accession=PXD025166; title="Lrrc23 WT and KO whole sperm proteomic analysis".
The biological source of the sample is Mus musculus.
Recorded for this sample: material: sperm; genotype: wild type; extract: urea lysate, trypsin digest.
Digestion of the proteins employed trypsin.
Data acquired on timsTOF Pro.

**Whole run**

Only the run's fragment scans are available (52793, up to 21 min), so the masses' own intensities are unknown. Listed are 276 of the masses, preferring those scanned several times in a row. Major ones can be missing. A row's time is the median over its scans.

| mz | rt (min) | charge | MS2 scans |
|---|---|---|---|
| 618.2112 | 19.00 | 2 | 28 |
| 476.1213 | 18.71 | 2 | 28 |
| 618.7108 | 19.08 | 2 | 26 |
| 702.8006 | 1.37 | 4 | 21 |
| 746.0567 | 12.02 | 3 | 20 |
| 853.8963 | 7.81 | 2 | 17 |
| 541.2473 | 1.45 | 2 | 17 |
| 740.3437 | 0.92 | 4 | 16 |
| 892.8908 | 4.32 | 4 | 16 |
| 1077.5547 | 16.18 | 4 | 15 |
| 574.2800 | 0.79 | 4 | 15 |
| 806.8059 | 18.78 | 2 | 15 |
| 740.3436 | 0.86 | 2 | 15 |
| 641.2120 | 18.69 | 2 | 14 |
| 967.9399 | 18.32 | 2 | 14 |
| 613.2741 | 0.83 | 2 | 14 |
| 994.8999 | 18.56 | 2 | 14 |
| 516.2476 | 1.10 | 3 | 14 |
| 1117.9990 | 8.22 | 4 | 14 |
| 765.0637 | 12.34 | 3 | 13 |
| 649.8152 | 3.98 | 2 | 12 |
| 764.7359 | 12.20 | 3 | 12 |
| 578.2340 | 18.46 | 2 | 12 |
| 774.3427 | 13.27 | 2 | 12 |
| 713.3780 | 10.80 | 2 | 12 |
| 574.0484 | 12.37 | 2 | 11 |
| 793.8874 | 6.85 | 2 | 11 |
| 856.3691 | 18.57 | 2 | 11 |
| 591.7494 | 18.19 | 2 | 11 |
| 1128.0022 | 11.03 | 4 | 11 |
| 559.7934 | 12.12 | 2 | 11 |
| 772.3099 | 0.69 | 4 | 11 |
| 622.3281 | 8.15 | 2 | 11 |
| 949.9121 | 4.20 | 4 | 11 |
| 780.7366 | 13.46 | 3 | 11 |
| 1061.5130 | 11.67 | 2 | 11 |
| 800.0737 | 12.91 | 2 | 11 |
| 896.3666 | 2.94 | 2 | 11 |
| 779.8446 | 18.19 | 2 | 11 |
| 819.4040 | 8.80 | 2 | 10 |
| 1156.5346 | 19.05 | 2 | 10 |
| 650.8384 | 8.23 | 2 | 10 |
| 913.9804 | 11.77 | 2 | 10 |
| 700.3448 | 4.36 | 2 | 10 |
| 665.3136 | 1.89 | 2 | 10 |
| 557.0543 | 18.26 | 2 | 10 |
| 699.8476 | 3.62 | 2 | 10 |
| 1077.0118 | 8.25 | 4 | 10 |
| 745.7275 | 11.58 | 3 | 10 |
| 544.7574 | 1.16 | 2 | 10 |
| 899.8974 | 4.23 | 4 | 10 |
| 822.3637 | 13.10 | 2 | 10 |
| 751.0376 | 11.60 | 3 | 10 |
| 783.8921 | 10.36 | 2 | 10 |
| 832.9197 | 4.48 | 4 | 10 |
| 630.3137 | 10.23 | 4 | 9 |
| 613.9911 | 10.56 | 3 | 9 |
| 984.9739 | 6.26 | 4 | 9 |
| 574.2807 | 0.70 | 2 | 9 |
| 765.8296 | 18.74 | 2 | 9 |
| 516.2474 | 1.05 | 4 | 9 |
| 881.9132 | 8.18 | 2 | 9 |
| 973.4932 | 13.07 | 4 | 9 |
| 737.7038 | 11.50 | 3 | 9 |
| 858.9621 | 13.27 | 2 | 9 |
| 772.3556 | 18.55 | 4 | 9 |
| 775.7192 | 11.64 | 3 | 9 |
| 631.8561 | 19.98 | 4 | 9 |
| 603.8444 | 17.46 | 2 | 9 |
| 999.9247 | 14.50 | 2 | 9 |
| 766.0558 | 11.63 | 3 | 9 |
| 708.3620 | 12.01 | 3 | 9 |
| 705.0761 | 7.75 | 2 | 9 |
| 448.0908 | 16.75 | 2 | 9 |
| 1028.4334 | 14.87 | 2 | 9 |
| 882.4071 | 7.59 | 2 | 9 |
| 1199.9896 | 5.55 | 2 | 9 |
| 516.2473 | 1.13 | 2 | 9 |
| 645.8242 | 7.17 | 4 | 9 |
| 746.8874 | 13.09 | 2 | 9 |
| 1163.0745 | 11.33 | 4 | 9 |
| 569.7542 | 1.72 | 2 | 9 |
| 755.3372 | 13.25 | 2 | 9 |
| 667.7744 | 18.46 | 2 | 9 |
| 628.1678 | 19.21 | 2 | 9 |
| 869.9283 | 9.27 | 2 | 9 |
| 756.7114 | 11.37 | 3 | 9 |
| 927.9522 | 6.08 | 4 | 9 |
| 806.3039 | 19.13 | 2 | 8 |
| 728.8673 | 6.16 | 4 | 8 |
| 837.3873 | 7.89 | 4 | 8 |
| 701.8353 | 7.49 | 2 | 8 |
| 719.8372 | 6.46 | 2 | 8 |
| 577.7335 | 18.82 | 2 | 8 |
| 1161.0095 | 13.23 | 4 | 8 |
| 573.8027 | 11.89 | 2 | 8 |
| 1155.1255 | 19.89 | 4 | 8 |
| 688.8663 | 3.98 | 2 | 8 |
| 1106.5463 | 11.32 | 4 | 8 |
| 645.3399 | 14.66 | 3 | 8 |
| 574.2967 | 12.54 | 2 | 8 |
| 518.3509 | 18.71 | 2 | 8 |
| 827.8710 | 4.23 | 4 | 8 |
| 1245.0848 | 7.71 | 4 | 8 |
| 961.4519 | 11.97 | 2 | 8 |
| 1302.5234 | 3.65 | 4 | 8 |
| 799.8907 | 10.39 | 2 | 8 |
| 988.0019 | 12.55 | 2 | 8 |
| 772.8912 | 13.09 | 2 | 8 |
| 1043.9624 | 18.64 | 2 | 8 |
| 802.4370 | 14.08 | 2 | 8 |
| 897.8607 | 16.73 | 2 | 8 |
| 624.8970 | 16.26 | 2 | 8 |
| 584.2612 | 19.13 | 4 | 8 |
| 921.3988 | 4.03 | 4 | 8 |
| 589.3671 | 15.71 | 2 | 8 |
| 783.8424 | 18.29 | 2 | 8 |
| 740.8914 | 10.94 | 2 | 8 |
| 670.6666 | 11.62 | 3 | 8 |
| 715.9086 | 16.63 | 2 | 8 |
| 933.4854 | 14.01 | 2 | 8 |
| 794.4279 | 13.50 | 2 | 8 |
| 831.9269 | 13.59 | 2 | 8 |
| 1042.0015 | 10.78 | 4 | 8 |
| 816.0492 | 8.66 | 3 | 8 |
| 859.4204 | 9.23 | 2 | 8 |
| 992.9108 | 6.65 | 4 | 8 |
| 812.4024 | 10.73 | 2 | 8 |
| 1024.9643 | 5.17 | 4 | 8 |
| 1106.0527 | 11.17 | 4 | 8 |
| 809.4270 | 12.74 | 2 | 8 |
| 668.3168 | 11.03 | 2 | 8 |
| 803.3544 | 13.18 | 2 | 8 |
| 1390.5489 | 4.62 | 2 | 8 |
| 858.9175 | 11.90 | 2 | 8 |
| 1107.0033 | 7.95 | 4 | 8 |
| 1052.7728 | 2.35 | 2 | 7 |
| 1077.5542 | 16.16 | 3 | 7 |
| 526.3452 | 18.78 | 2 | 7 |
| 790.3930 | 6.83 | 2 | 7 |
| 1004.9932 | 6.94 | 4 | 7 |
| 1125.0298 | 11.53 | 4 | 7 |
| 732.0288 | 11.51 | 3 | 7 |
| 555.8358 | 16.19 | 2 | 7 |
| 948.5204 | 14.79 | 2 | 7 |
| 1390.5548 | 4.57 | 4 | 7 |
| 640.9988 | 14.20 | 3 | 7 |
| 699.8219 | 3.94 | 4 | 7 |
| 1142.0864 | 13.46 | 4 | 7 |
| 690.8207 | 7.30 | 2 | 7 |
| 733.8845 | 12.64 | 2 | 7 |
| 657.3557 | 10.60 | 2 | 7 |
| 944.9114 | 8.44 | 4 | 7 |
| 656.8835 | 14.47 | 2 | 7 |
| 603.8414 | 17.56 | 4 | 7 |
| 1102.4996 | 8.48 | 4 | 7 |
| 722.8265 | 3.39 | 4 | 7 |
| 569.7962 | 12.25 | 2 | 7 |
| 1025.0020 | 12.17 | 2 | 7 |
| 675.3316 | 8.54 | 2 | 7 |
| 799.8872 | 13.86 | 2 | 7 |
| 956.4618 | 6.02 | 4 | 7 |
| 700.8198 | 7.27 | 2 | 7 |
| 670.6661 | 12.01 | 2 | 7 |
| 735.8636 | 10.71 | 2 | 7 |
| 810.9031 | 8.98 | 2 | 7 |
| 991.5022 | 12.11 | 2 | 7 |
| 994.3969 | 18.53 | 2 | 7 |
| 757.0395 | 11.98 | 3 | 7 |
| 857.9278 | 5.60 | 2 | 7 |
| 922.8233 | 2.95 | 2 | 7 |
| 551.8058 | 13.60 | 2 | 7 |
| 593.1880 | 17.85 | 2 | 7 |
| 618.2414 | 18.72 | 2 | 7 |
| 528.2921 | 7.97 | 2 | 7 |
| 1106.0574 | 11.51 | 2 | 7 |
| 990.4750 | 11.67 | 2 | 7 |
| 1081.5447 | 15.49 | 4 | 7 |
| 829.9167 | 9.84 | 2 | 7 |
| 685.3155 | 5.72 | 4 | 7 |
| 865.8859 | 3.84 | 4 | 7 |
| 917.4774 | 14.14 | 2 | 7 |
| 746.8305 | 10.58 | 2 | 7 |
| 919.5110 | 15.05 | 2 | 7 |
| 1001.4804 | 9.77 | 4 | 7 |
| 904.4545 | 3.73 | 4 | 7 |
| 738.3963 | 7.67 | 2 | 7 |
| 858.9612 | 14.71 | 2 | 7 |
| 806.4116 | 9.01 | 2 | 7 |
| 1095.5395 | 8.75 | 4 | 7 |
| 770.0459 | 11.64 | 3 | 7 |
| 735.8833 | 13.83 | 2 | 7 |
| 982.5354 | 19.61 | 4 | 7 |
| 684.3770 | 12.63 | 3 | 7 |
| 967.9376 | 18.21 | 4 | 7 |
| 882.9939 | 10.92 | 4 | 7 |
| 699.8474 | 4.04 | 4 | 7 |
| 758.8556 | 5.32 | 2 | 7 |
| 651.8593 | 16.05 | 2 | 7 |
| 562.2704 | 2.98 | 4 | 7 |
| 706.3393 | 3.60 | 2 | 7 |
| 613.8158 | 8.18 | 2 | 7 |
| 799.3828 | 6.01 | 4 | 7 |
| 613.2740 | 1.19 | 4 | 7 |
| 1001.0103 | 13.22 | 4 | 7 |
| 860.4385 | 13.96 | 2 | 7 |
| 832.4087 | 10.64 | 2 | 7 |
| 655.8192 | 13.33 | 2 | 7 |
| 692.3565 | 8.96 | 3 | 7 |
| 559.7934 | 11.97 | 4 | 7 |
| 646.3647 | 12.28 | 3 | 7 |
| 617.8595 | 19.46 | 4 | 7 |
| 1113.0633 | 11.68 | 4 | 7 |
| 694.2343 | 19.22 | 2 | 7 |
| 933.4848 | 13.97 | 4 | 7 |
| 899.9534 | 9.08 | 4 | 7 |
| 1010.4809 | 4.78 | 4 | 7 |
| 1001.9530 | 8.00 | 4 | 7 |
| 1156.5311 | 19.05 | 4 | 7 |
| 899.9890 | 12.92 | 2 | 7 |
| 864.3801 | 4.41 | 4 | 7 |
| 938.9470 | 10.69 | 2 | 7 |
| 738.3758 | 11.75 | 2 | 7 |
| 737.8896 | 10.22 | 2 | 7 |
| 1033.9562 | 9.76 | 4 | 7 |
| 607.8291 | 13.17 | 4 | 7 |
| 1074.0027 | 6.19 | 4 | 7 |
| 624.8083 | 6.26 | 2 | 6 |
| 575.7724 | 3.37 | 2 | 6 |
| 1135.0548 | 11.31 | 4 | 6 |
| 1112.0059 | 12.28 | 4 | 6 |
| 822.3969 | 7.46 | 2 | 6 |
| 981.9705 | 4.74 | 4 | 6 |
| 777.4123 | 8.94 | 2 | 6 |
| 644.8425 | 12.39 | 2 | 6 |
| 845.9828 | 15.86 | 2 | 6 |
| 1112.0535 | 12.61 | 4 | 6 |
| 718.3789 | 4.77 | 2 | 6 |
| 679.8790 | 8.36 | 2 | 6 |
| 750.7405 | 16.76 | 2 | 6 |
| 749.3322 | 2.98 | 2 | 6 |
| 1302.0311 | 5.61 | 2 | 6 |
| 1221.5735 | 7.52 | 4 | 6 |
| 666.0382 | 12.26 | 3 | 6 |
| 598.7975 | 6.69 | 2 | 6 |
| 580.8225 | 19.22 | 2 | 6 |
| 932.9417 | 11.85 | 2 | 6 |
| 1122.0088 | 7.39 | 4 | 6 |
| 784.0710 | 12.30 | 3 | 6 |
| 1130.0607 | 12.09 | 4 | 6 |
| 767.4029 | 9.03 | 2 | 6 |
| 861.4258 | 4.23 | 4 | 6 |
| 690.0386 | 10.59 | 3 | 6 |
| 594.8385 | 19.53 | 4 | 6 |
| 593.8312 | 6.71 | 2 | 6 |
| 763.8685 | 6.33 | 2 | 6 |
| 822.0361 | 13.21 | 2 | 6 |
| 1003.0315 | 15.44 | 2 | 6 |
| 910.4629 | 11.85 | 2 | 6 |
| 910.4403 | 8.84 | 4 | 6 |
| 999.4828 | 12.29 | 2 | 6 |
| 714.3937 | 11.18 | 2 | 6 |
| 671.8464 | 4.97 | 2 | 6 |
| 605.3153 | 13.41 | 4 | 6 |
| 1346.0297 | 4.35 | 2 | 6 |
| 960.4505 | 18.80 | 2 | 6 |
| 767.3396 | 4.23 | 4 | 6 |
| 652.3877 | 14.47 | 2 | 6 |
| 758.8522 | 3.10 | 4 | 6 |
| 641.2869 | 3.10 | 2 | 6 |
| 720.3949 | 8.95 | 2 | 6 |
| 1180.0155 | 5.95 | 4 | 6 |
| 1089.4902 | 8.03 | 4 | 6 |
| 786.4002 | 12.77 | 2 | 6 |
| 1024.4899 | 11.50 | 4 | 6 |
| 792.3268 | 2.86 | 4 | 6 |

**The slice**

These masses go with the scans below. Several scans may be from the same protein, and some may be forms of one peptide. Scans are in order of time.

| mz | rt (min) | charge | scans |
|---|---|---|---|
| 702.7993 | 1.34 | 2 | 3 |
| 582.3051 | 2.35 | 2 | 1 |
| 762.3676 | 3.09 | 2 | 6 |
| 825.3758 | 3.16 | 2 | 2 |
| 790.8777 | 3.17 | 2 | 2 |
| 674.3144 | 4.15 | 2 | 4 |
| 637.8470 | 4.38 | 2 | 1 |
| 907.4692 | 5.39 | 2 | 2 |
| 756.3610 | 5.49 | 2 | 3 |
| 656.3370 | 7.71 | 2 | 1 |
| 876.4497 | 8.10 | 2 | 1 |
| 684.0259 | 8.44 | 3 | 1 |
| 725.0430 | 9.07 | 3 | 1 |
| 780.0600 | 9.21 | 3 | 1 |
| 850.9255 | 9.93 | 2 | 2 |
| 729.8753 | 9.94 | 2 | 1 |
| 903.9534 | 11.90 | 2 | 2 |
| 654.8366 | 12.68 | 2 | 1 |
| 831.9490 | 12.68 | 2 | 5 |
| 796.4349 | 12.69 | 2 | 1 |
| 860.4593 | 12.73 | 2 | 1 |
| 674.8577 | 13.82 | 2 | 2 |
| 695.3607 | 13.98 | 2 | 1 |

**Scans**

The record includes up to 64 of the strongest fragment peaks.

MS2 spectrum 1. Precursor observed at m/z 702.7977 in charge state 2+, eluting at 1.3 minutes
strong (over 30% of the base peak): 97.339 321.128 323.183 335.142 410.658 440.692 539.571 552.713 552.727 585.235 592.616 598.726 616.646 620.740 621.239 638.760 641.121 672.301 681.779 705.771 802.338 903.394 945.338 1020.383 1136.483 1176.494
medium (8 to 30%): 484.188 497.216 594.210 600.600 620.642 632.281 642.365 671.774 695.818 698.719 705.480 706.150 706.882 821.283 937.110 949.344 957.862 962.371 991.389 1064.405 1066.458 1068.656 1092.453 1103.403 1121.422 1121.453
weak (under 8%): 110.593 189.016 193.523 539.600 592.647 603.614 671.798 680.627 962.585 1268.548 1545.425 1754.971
Peptide: HNSYTC[Carbamidomethyl]E[Carbamidomethyl]ATHK, probability 0.70
Protein: MAb 31C6 light chain (LC, A0A0B6VQ20), if the peptide is right
Matched peaks: 802.338 (y6), 903.394 (y7), 1066.458 (y8), 949.344 (b7), 1020.383 (b8), 1121.422 (b9), 1136.483 (y9-NH3), 321.128 (b3-H2O), 484.188 (b4-H2O), 585.235 (b5-H2O), 1103.403 (b9-H2O), 552.713 (b9-NH3^2+), 620.740 (b10-H2O^2+), 621.239 (b10-NH3^2+)

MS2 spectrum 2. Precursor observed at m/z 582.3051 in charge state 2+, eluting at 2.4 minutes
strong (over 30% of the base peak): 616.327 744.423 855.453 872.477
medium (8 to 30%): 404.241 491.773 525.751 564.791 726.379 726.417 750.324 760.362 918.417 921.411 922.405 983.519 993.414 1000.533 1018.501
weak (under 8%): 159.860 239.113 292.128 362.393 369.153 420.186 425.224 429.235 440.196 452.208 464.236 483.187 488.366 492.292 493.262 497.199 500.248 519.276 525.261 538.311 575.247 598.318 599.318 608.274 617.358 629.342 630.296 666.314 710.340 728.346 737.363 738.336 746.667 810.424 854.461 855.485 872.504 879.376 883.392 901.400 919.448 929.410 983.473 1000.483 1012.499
Peptide: YQQKPDGTVK, probability 0.99
Protein: MAb 31C6 light chain (LC, A0A0B6VQ20)
Matched peaks: 519.276 (y5), 616.327 (y6), 744.423 (y7), 872.477 (y8), 1000.533 (y9), 292.128 (b2), 420.186 (b3), 760.362 (b6), 598.318 (y6-H2O), 726.417 (y7-H2O), 855.453 (y8-NH3), 983.519 (y9-NH3), 901.400 (b8-NH3), 500.248 (b9-H2O^2+)

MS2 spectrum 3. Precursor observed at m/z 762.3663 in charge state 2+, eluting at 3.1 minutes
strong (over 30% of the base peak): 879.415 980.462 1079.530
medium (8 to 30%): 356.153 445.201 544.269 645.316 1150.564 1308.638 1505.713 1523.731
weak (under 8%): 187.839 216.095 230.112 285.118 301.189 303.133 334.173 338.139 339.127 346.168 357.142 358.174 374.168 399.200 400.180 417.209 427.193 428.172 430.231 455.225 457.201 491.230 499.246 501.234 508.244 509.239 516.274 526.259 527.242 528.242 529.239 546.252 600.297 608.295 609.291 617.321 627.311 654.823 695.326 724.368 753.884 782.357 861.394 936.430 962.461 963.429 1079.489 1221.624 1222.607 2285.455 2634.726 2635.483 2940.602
Peptide: SQSAAVTPSSSTSSAR, probability 0.99
Protein: Proteasomal ubiquitin receptor ADRM1 (Adrm1, Q9JKV1)
Matched peaks: 608.295 (y6), 695.326 (y7), 782.357 (y8), 879.415 (y9), 980.462 (y10), 1079.530 (y11), 1150.564 (y12), 1221.624 (y13), 1308.638 (y14), 654.823 (y14^2+), 216.095 (b2), 303.133 (b3), 374.168 (b4), 445.201 (b5), 544.269 (b6), 645.316 (b7), 861.394 (y9-H2O), 962.461 (y10-H2O), 963.429 (y10-NH3), 285.118 (b3-H2O), 356.153 (b4-H2O), 357.142 (b4-NH3), 427.193 (b5-H2O), 428.172 (b5-NH3), 526.259 (b6-H2O), 527.242 (b6-NH3), 627.311 (b7-H2O), 724.368 (b8-H2O), 346.168 (a4), 417.209 (a5), 516.274 (a6), 617.321 (a7), 1523.731 (precursor), 230.112 (int(SAA))

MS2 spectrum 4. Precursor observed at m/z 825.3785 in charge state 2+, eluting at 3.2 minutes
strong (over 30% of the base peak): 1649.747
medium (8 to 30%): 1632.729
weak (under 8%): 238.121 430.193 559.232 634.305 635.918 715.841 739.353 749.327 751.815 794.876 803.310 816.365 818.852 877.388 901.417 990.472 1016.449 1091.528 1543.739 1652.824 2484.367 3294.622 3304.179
Peptide: [Carbamidomethyl]-DKEETIQDTQEEK, probability 0.75 or D[Carbamidomethyl]KEETIQDTQEEK, probability 0.10
Protein: Band 4.1-like protein 2 (Epb41l2, O70318)
Matched peaks, assuming the first: 634.305 (y5), 749.327 (y6), 877.388 (y7), 990.472 (y8), 1091.528 (y9), 739.353 (y12^2+), 430.193 (b3), 559.232 (b4), 901.417 (b7), 1016.449 (b8), 816.365 (precursor-H2O^2+), 1649.747 (precursor)

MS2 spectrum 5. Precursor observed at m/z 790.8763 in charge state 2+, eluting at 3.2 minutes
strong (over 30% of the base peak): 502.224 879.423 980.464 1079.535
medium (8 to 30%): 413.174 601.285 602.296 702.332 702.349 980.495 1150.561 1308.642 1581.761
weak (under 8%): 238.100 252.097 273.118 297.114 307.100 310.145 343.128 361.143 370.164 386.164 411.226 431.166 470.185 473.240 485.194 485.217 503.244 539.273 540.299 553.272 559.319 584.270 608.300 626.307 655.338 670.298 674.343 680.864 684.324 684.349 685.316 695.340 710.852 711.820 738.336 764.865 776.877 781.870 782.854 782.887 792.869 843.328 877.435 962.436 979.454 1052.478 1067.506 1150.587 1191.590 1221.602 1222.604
Relative to scan 3, this peptide measures about 57.02 Da heavier. Shared peaks include scan 3's y6, y7, y9, y10, y11, y12, y13 and y14. Moved by the same mass: that scan's b2 to 273.118, b5 to 502.224, b6 to 601.285, b7 to 702.349.
Peptide: [Carbamidomethyl]-SQSAAVTPSSSTSSAR, probability 0.60
Protein: Proteasomal ubiquitin receptor ADRM1 (Adrm1, Q9JKV1), if the peptide is right
Matched peaks: 608.300 (y6), 695.340 (y7), 879.423 (y9), 980.464 (y10), 1079.535 (y11), 1150.561 (y12), 1221.602 (y13), 1308.642 (y14), 273.118 (b2), 502.224 (b5), 601.285 (b6), 702.349 (b7), 962.436 (y10-H2O), 602.296 (y13-H2O^2+), 343.128 (b3-NH3), 413.174 (b4-H2O), 485.194 (b5-NH3), 584.270 (b6-NH3), 684.324 (b7-H2O), 685.316 (b7-NH3), 674.343 (a7), 781.870 (precursor-H2O^2+), 1222.604 (y13 13C)

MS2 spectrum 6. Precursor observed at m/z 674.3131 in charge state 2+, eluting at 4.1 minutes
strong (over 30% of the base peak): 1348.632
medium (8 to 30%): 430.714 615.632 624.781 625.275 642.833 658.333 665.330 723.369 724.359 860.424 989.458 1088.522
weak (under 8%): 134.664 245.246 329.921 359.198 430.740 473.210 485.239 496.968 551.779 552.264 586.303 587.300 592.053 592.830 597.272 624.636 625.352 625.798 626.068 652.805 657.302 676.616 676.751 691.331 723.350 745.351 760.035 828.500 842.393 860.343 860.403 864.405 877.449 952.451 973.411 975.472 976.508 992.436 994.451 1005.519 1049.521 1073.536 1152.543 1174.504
Peptide: VC[Carbamidomethyl]VEHHTFYR, probability 0.99
Protein: Band 4.1-like protein 2 (Epb41l2, O70318)
Matched peaks: 586.303 (y4), 723.350 (y5), 860.424 (y6), 430.714 (y6^2+), 989.458 (y7), 1088.522 (y8), 624.781 (y9^2+), 625.275 (b5), 842.393 (y6-H2O), 992.436 (b8-H2O)

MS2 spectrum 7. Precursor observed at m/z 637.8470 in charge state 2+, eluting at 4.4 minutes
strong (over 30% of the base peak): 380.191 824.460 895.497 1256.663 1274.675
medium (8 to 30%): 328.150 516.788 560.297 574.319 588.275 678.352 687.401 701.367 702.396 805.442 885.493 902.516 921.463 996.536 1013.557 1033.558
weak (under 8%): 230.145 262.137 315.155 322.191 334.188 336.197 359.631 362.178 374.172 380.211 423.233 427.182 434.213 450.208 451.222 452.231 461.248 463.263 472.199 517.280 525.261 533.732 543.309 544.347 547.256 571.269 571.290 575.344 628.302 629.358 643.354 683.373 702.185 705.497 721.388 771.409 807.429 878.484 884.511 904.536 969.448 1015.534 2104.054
Peptide: ELHAHLLAQDK, probability 0.99
Protein: Carnitine O-palmitoyltransferase 2, mitochondrial (Cpt2, P52825)
Matched peaks: 262.137 (y2), 574.319 (y5), 687.401 (y6), 824.460 (y7), 895.497 (y8), 516.788 (y9^2+), 380.191 (b3), 451.222 (b4), 701.367 (b6), 885.493 (b8), 1013.557 (b9), 807.429 (y7-NH3), 878.484 (y8-NH3), 1015.534 (y9-NH3), 362.178 (b3-H2O), 996.536 (b9-NH3), 423.233 (a4), 1274.675 (precursor)

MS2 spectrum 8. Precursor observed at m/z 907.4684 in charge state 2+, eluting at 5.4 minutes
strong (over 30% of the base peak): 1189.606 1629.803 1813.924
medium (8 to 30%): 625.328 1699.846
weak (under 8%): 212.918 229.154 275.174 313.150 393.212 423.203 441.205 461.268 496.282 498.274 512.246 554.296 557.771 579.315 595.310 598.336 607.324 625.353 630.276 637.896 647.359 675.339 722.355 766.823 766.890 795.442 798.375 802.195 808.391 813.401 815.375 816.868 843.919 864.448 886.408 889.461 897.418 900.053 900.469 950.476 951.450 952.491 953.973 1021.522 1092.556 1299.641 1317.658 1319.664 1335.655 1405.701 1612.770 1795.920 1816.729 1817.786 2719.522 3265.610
Peptide: IAPQSQPAATDSSVSVQK, probability 0.99
Protein: Carnitine O-palmitoyltransferase 2, mitochondrial (Cpt2, P52825)
Matched peaks: 275.174 (y2), 461.268 (y4), 950.476 (y9), 1021.522 (y10), 1092.556 (y11), 1189.606 (y12), 595.310 (y12^2+), 1317.658 (y13), 766.890 (y15^2+), 1629.803 (y16), 625.328 (b6), 864.448 (b9), 1299.641 (y13-H2O), 1612.770 (y16-NH3), 393.212 (b4-NH3), 607.324 (b6-H2O), 1335.655 (b14-H2O), 1813.924 (precursor), 313.150 (int(PQS)), 441.205 (int(PQSQ))

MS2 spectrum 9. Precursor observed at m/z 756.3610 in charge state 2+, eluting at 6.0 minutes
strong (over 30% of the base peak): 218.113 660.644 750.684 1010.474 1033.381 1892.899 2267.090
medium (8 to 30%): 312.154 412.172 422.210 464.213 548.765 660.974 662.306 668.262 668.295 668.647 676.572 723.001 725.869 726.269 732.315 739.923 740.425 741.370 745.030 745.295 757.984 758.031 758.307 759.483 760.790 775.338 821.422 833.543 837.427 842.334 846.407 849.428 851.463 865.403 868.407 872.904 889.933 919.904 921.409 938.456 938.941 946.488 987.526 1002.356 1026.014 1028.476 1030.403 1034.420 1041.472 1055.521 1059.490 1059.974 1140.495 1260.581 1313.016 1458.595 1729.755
Peptide: ASSRVSGGFPEDSSK picked at isotope +1, probability 0.40
Protein: Syntaxin-7 (Stx7, O70439), if the peptide is right
Matched peaks: 662.306 (y6), 849.428 (b9), 946.488 (b10), 218.113 (a3), 821.422 (a9)

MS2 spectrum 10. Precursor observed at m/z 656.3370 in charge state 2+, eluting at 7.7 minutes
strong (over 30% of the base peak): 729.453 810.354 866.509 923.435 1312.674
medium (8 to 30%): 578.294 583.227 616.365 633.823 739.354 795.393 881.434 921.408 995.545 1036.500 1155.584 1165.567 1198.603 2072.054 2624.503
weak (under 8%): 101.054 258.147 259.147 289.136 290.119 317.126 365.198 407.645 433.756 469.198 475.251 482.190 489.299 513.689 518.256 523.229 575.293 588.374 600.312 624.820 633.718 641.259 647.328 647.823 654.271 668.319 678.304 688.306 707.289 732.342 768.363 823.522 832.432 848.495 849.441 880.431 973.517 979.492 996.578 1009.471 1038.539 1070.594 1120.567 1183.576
Peptide: [Carbamidomethyl]-VC[Carbamidomethyl]EHLNLLEK, probability 0.85
Protein: Band 4.1-like protein 2 (Epb41l2, O70318) (or a close relative)
Matched peaks: 616.365 (y5), 729.453 (y6), 866.509 (y7), 433.756 (y7^2+), 995.545 (y8), 1155.584 (y9), 578.294 (y9^2+), 317.126 (b2), 583.227 (b4), 810.354 (b6), 923.435 (b7), 1165.567 (b9), 258.147 (y2-H2O), 848.495 (y7-H2O), 678.304 (b5-H2O), 289.136 (a2), 647.328 (precursor-H2O^2+), 647.823 (precursor-NH3^2+)

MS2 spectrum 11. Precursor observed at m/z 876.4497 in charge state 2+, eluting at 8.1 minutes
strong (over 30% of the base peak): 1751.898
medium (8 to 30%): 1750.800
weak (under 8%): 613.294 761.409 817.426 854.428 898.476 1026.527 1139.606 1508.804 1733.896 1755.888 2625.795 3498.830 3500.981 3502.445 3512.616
Peptide: ENLQQLQHSTNQLAK, probability 0.90
Protein: Syntaxin-12 (Stx12, Q9ER00)
Matched peaks: 761.409 (y7), 898.476 (y8), 1026.527 (y9), 1139.606 (y10), 1508.804 (y13), 613.294 (b5), 854.428 (b7), 1751.898 (precursor)

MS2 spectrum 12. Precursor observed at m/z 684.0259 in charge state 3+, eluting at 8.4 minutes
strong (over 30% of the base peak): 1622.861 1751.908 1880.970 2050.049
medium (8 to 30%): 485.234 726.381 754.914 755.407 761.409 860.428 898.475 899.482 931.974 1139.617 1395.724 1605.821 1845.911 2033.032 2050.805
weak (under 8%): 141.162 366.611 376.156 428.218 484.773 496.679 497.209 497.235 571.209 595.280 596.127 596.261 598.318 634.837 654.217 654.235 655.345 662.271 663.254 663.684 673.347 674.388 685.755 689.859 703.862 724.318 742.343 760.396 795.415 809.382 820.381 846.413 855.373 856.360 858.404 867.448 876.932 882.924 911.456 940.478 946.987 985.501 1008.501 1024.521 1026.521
Against scan 11, the neutral mass is about 298.17 Da heavier. Shared peaks include scan 11's y7, y8, y9 and y10. Moved by the same mass: that scan's b5 to 911.456 (b7 here).
Peptide: [Carbamidomethyl]-LQENLQQLQHSTNQLAK, probability 0.85
Protein: Syntaxin-12 (Stx12, Q9ER00)
Matched peaks: 674.388 (y6), 761.409 (y7), 898.475 (y8), 1026.521 (y9), 1139.617 (y10), 1395.724 (y12), 754.914 (y13^2+), 1622.861 (y14), 1751.908 (y15), 940.478 (y16^2+), 428.218 (b3), 655.345 (b5), 911.456 (b7), 860.428 (b14^2+), 689.859 (y12-NH3^2+), 1605.821 (y14-NH3), 867.448 (y15-H2O^2+), 931.974 (y16-NH3^2+), 485.234 (int(QENL))

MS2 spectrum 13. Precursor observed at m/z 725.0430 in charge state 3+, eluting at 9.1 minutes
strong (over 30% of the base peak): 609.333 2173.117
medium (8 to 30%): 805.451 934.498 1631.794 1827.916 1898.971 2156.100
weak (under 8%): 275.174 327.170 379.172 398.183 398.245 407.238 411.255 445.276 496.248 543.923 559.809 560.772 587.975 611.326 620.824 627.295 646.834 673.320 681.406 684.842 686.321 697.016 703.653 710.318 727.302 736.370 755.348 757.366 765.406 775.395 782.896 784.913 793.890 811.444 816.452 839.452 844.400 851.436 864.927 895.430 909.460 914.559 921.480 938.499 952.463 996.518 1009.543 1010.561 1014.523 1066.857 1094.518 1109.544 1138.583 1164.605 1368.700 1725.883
Peptide: QAGAS[Dehydrated]VLPVETEAQEHVVAQK, probability 0.70
Protein: Band 4.1-like protein 2 (Epb41l2, O70318), if the peptide is right
Matched peaks: 275.174 (y2), 445.276 (y4), 681.406 (y6), 938.499 (y8), 1009.543 (y9), 1138.583 (y10), 1368.700 (y12), 684.842 (y12^2+), 782.896 (y14^2+), 839.452 (y15^2+), 496.248 (b6), 609.333 (b7), 805.451 (b9), 934.498 (b10), 1164.605 (b12), 864.927 (b17^2+), 1827.916 (b18), 1898.971 (b19), 921.480 (y8-NH3), 611.326 (y11-H2O^2+), 1014.523 (y20-NH3^2+), 379.172 (b5-H2O), 2173.117 (precursor), 407.238 (int(HVVA)), 627.295 (int(PVETEA))

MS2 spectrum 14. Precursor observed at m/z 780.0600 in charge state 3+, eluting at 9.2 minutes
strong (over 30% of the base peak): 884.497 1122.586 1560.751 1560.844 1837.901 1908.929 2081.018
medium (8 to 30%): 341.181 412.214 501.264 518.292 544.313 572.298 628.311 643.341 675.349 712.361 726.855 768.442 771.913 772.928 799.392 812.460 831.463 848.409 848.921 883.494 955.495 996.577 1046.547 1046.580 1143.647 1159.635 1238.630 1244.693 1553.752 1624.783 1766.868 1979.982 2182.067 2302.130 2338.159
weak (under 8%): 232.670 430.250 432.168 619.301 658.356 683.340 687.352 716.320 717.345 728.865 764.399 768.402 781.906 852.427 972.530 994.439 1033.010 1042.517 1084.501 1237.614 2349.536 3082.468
Peptide: [Carbamidomethyl]-VTTAAAAAATSQDPEQHLTELR, probability 0.80
Protein: COP9 signalosome complex subunit 7a (Cops7a, Q9CZ04), if the peptide is right
Matched peaks: 518.292 (y4), 768.442 (y6), 1122.586 (y9), 1237.614 (y10), 683.340 (y11^2+), 726.855 (y12^2+), 1553.752 (y13), 1624.783 (y14), 848.409 (y15^2+), 1766.868 (y16), 1837.901 (y17), 1908.929 (y18), 1979.982 (y19), 2081.018 (y20), 2182.067 (y21), 501.264 (b5), 572.298 (b6), 643.341 (b7), 341.181 (b3-H2O), 412.214 (b4-H2O), 2338.159 (precursor), 432.168 (int(TSQD))

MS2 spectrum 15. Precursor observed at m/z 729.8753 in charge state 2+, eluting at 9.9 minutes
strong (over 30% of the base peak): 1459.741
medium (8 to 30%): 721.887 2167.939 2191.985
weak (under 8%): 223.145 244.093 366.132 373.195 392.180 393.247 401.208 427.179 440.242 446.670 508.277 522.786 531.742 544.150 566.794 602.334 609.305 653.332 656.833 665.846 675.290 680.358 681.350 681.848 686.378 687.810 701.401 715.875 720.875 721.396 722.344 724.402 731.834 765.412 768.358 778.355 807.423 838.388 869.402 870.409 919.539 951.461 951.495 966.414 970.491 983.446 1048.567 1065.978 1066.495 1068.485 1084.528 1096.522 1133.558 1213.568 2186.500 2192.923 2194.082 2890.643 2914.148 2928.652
Peptide: PPVVDGELYNEVK, probability 0.90
Protein: Nuclear migration protein nudC (Nudc, O35685)
Matched peaks: 765.412 (y6), 951.461 (y8), 1066.495 (y9), 681.350 (y12^2+), 393.247 (b4), 508.277 (b5), 807.423 (b8), 970.491 (b9), 1084.528 (b10), 1213.568 (b11), 720.875 (precursor-H2O^2+)

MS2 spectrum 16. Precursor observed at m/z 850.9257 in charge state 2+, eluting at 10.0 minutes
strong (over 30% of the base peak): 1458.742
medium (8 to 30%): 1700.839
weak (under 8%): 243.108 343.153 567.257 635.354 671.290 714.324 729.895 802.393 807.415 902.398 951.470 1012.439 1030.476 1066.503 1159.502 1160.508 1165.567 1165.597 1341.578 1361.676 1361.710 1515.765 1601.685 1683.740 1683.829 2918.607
Peptide: [Carbamidomethyl]-GQPPVVDGELYNEVK, probability 0.40
Protein: Nuclear migration protein nudC (Nudc, O35685), if the peptide is right
Matched peaks: 951.470 (y8), 1066.503 (y9), 1165.567 (y10), 1361.710 (y12), 1458.742 (y13), 243.108 (b2), 635.354 (b6), 807.415 (b8), 1700.839 (precursor)

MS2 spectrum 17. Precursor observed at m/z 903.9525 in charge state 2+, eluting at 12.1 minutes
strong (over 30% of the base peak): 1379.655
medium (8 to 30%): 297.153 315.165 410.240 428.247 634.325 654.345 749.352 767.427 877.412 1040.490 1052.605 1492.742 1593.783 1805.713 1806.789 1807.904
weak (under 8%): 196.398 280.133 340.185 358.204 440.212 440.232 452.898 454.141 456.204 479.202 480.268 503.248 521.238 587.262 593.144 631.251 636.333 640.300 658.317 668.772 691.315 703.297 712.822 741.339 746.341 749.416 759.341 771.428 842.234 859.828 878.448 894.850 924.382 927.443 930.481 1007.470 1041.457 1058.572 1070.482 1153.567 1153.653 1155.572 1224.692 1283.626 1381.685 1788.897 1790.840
Peptide: [Carbamidomethyl]-GVTLPELYQDPAYQR, probability 0.75
Protein: Carnitine O-palmitoyltransferase 2, mitochondrial (Cpt2, P52825), if the peptide is right
Matched peaks: 634.325 (y5), 749.352 (y6), 877.412 (y7), 1040.490 (y8), 1153.567 (y9), 1379.655 (y11), 1492.742 (y12), 1593.783 (y13), 315.165 (b3), 428.247 (b4), 654.345 (b6), 767.427 (b7), 930.481 (b8), 297.153 (b3-H2O), 410.240 (b4-H2O), 636.333 (b6-H2O), 749.416 (b7-H2O), 1155.572 (b10-H2O), 340.185 (int(LPE)), 503.248 (int(PELY))

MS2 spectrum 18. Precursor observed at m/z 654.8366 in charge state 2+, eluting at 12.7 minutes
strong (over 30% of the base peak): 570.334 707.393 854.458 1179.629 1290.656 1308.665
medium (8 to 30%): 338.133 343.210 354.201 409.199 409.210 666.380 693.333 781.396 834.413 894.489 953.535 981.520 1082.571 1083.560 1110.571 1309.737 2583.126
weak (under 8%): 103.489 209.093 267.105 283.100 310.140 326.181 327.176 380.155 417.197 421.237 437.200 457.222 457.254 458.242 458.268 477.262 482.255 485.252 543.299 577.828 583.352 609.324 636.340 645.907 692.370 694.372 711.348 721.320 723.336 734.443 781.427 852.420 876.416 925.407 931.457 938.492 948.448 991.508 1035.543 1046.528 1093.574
Peptide: EPEVFHLNPAR, probability 0.99
Protein: Carnitine O-palmitoyltransferase 2, mitochondrial (Cpt2, P52825)
Matched peaks: 343.210 (y3), 457.254 (y4), 570.334 (y5), 707.393 (y6), 354.201 (y6^2+), 854.458 (y7), 953.535 (y8), 477.262 (y8^2+), 1082.571 (y9), 1179.629 (y10), 852.420 (b7), 326.181 (y3-NH3), 209.093 (b2-H2O), 338.133 (b3-H2O), 437.200 (b4-H2O), 721.320 (b6-H2O), 834.413 (b7-H2O), 948.448 (b8-H2O), 1308.665 (precursor)

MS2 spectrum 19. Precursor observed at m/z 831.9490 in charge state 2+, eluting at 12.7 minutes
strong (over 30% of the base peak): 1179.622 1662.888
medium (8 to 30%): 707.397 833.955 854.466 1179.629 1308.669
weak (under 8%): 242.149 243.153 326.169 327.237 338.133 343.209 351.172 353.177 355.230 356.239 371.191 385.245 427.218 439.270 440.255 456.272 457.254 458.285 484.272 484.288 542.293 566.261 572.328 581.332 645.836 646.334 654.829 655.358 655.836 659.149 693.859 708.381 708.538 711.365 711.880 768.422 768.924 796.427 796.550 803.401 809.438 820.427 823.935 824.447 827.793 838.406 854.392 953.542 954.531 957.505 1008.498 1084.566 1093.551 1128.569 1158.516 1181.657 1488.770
Compared with scan 18, this peptide measures about 354.22 Da heavier. Recurring here: that scan's y3, y4, y6, y7, y8 and y10.
Peptide: AGLLEPEVFHLNPAR, probability 0.99
Protein: Carnitine O-palmitoyltransferase 2, mitochondrial (Cpt2, P52825)
Matched peaks: 343.209 (y3), 457.254 (y4), 707.397 (y6), 854.466 (y7), 953.542 (y8), 1179.629 (y10), 1308.669 (y11), 654.829 (y11^2+), 796.427 (y14^2+), 242.149 (b3), 355.230 (b4), 484.272 (b5), 581.332 (b6), 809.438 (b8), 1093.551 (b10), 1488.770 (b14), 645.836 (y11-H2O^2+), 646.334 (y11-NH3^2+), 327.237 (a4), 1662.888 (precursor), 326.169 (int(PEV))

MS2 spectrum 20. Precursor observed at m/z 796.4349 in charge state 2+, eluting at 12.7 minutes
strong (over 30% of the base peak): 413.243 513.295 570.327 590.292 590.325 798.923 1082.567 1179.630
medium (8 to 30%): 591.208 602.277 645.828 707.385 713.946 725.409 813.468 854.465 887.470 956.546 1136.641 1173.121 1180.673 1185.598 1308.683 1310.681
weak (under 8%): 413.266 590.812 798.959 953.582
Against scan 19, the neutral mass is about 71.03 Da lighter. Shared peaks include scan 19's y6, y7, y10 and y11. Moved by the same mass: scan 19's b5 to 413.243 (b4 here).
Peptide: GLLEPEVFHLNPAR, probability 0.85
Protein: Carnitine O-palmitoyltransferase 2, mitochondrial (Cpt2, P52825)
Matched peaks: 570.327 (y5), 707.385 (y6), 854.465 (y7), 1082.567 (y9), 1179.630 (y10), 590.325 (y10^2+), 1308.683 (y11), 413.243 (b4), 645.828 (y11-H2O^2+)

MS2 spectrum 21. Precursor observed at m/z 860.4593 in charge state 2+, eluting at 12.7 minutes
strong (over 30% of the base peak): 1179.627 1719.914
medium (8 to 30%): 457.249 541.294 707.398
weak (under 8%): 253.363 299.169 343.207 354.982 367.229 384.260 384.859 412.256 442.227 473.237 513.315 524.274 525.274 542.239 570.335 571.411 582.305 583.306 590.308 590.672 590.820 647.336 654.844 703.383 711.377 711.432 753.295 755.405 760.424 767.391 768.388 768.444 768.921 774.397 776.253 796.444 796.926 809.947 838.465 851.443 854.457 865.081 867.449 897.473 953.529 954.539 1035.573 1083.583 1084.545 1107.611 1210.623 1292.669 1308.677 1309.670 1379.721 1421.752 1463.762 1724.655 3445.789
Against scan 19, this peptide measures about 57.02 Da heavier. Shared peaks include scan 19's y4, y6, y7, y8, y10, y11, y11^2+ and y14^2+. Moved by the same mass: that scan's b3 to 299.169, b4 to 412.256, b5 to 541.294.
Peptide: [Carbamidomethyl]-AGLLEPEVFHLNPAR, probability 0.60
Protein: Carnitine O-palmitoyltransferase 2, mitochondrial (Cpt2, P52825), if the peptide is right
Matched peaks: 343.207 (y3), 457.249 (y4), 570.335 (y5), 707.398 (y6), 854.457 (y7), 953.529 (y8), 1179.627 (y10), 590.308 (y10^2+), 1308.677 (y11), 654.844 (y11^2+), 1421.752 (y12), 711.377 (y12^2+), 796.444 (y14^2+), 299.169 (b3), 412.256 (b4), 541.294 (b5), 767.391 (b7), 384.260 (a4), 851.443 (precursor-H2O^2+), 1719.914 (precursor), 473.237 (int(PEVF)), 954.539 (y8 13C)

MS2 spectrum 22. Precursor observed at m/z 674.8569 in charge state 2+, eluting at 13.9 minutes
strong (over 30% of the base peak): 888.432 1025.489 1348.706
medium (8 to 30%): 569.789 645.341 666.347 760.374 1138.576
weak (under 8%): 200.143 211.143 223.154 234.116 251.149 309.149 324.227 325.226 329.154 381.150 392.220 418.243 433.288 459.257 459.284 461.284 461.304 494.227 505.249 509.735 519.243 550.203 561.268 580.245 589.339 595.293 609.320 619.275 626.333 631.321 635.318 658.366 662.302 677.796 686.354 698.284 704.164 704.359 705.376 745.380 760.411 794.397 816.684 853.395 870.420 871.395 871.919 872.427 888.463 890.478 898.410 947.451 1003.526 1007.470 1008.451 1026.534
Peptide: PILHQDWLNGR, probability 0.99
Matched peaks: 645.341 (y5), 760.374 (y6), 888.432 (y7), 1025.489 (y8), 1138.576 (y9), 569.789 (y9^2+), 626.333 (y10^2+), 211.143 (b2), 324.227 (b3), 461.284 (b4), 589.339 (b5), 704.359 (b6), 1003.526 (b8), 329.154 (y3-NH3), 870.420 (y7-H2O), 871.395 (y7-NH3), 1007.470 (y8-H2O), 1008.451 (y8-NH3), 561.268 (y9-NH3^2+), 686.354 (b6-H2O), 872.427 (b7-H2O), 433.288 (a4), 666.347 (precursor-NH3^2+), 1348.706 (precursor), 223.154 (int(LH-CO)), 251.149 (int(LH)), 381.150 (int(HQD))

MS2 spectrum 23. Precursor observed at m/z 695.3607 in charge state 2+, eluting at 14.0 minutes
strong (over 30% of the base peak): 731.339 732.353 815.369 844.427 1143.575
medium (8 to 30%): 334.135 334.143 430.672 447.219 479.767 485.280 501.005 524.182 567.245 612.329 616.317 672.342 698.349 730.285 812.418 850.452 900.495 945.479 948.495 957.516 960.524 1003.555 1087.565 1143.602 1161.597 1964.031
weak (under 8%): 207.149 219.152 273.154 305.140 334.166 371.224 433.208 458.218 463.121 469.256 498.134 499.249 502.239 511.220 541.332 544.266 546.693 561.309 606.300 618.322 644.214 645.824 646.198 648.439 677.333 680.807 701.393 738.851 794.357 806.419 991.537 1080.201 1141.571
Peptide: VFGELLDMPNVR, probability 0.99
Protein: COP9 signalosome complex subunit 7a (Cops7a, Q9CZ04)
Matched peaks: 485.280 (y4), 616.317 (y5), 731.339 (y6), 844.427 (y7), 957.516 (y8), 1143.575 (y10), 645.824 (y11^2+), 433.208 (b4), 219.152 (a2), 334.135 (int(FGE)), 447.219 (int(FGEL))

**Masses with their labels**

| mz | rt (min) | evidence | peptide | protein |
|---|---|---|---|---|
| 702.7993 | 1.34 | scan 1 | HNSYTC[Carbamidomethyl]E[Carbamidomethyl]ATHK (uncertain) | MAb 31C6 light chain (A0A0B6VQ20), if the peptide is right |
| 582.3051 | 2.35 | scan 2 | YQQKPDGTVK | MAb 31C6 light chain (A0A0B6VQ20) |
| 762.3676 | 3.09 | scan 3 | SQSAAVTPSSSTSSAR | Adrm1 |
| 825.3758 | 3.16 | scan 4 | [Carbamidomethyl]-DKEETIQDTQEEK (site uncertain) | Epb41l2 |
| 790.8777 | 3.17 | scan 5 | [Carbamidomethyl]-SQSAAVTPSSSTSSAR (uncertain) | Adrm1, if the peptide is right |
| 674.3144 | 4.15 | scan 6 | VC[Carbamidomethyl]VEHHTFYR | Epb41l2 |
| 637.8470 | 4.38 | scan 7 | ELHAHLLAQDK | Cpt2 |
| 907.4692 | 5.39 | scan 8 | IAPQSQPAATDSSVSVQK | Cpt2 |
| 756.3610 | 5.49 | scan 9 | ASSRVSGGFPEDSSK picked at isotope +1 (only a guess) | Stx7, if the peptide is right |
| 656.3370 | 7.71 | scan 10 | [Carbamidomethyl]-VC[Carbamidomethyl]EHLNLLEK | Epb41l2 (or a close relative) |
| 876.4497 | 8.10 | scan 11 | ENLQQLQHSTNQLAK | Stx12 |
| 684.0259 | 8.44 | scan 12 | [Carbamidomethyl]-LQENLQQLQHSTNQLAK | Stx12 |
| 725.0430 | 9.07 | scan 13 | QAGAS[Dehydrated]VLPVETEAQEHVVAQK (uncertain) | Epb41l2, if the peptide is right |
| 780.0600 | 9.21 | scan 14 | [Carbamidomethyl]-VTTAAAAAATSQDPEQHLTELR (uncertain) | Cops7a, if the peptide is right |
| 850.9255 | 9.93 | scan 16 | [Carbamidomethyl]-GQPPVVDGELYNEVK (only a guess) | Nudc, if the peptide is right |
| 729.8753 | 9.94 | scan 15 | PPVVDGELYNEVK | Nudc |
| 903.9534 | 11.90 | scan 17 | [Carbamidomethyl]-GVTLPELYQDPAYQR (uncertain) | Cpt2, if the peptide is right |
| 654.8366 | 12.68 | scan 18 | EPEVFHLNPAR | Cpt2 |
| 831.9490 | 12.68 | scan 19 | AGLLEPEVFHLNPAR | Cpt2 |
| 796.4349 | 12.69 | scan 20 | GLLEPEVFHLNPAR | Cpt2 |
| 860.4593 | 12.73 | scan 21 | [Carbamidomethyl]-AGLLEPEVFHLNPAR (uncertain) | Cpt2, if the peptide is right |
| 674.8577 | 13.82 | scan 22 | PILHQDWLNGR | - |
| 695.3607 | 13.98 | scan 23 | VFGELLDMPNVR | Cops7a |

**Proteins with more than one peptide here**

- Scans 4, 6 and 10: 3 peptides of Band 4.1-like protein 2 (Epb41l2, O70318). These scans cover residues 165-177, 240-249 and 480-489 of its 988 residues. 1 of the peptides could also come from a close relative. Scan 13 may belong here too.
- Scans 7, 8, 18, 19 and 20: 5 peptides of Carnitine O-palmitoyltransferase 2, mitochondrial (Cpt2, P52825). These scans cover residues 94-104, 168-182 and 397-414 of its 658 residues. Scans 17 and 21 may belong here too.
- Scans 11 and 12: 2 peptides of Syntaxin-12 (Stx12, Q9ER00). These scans cover residues 59-75 of its 274 residues.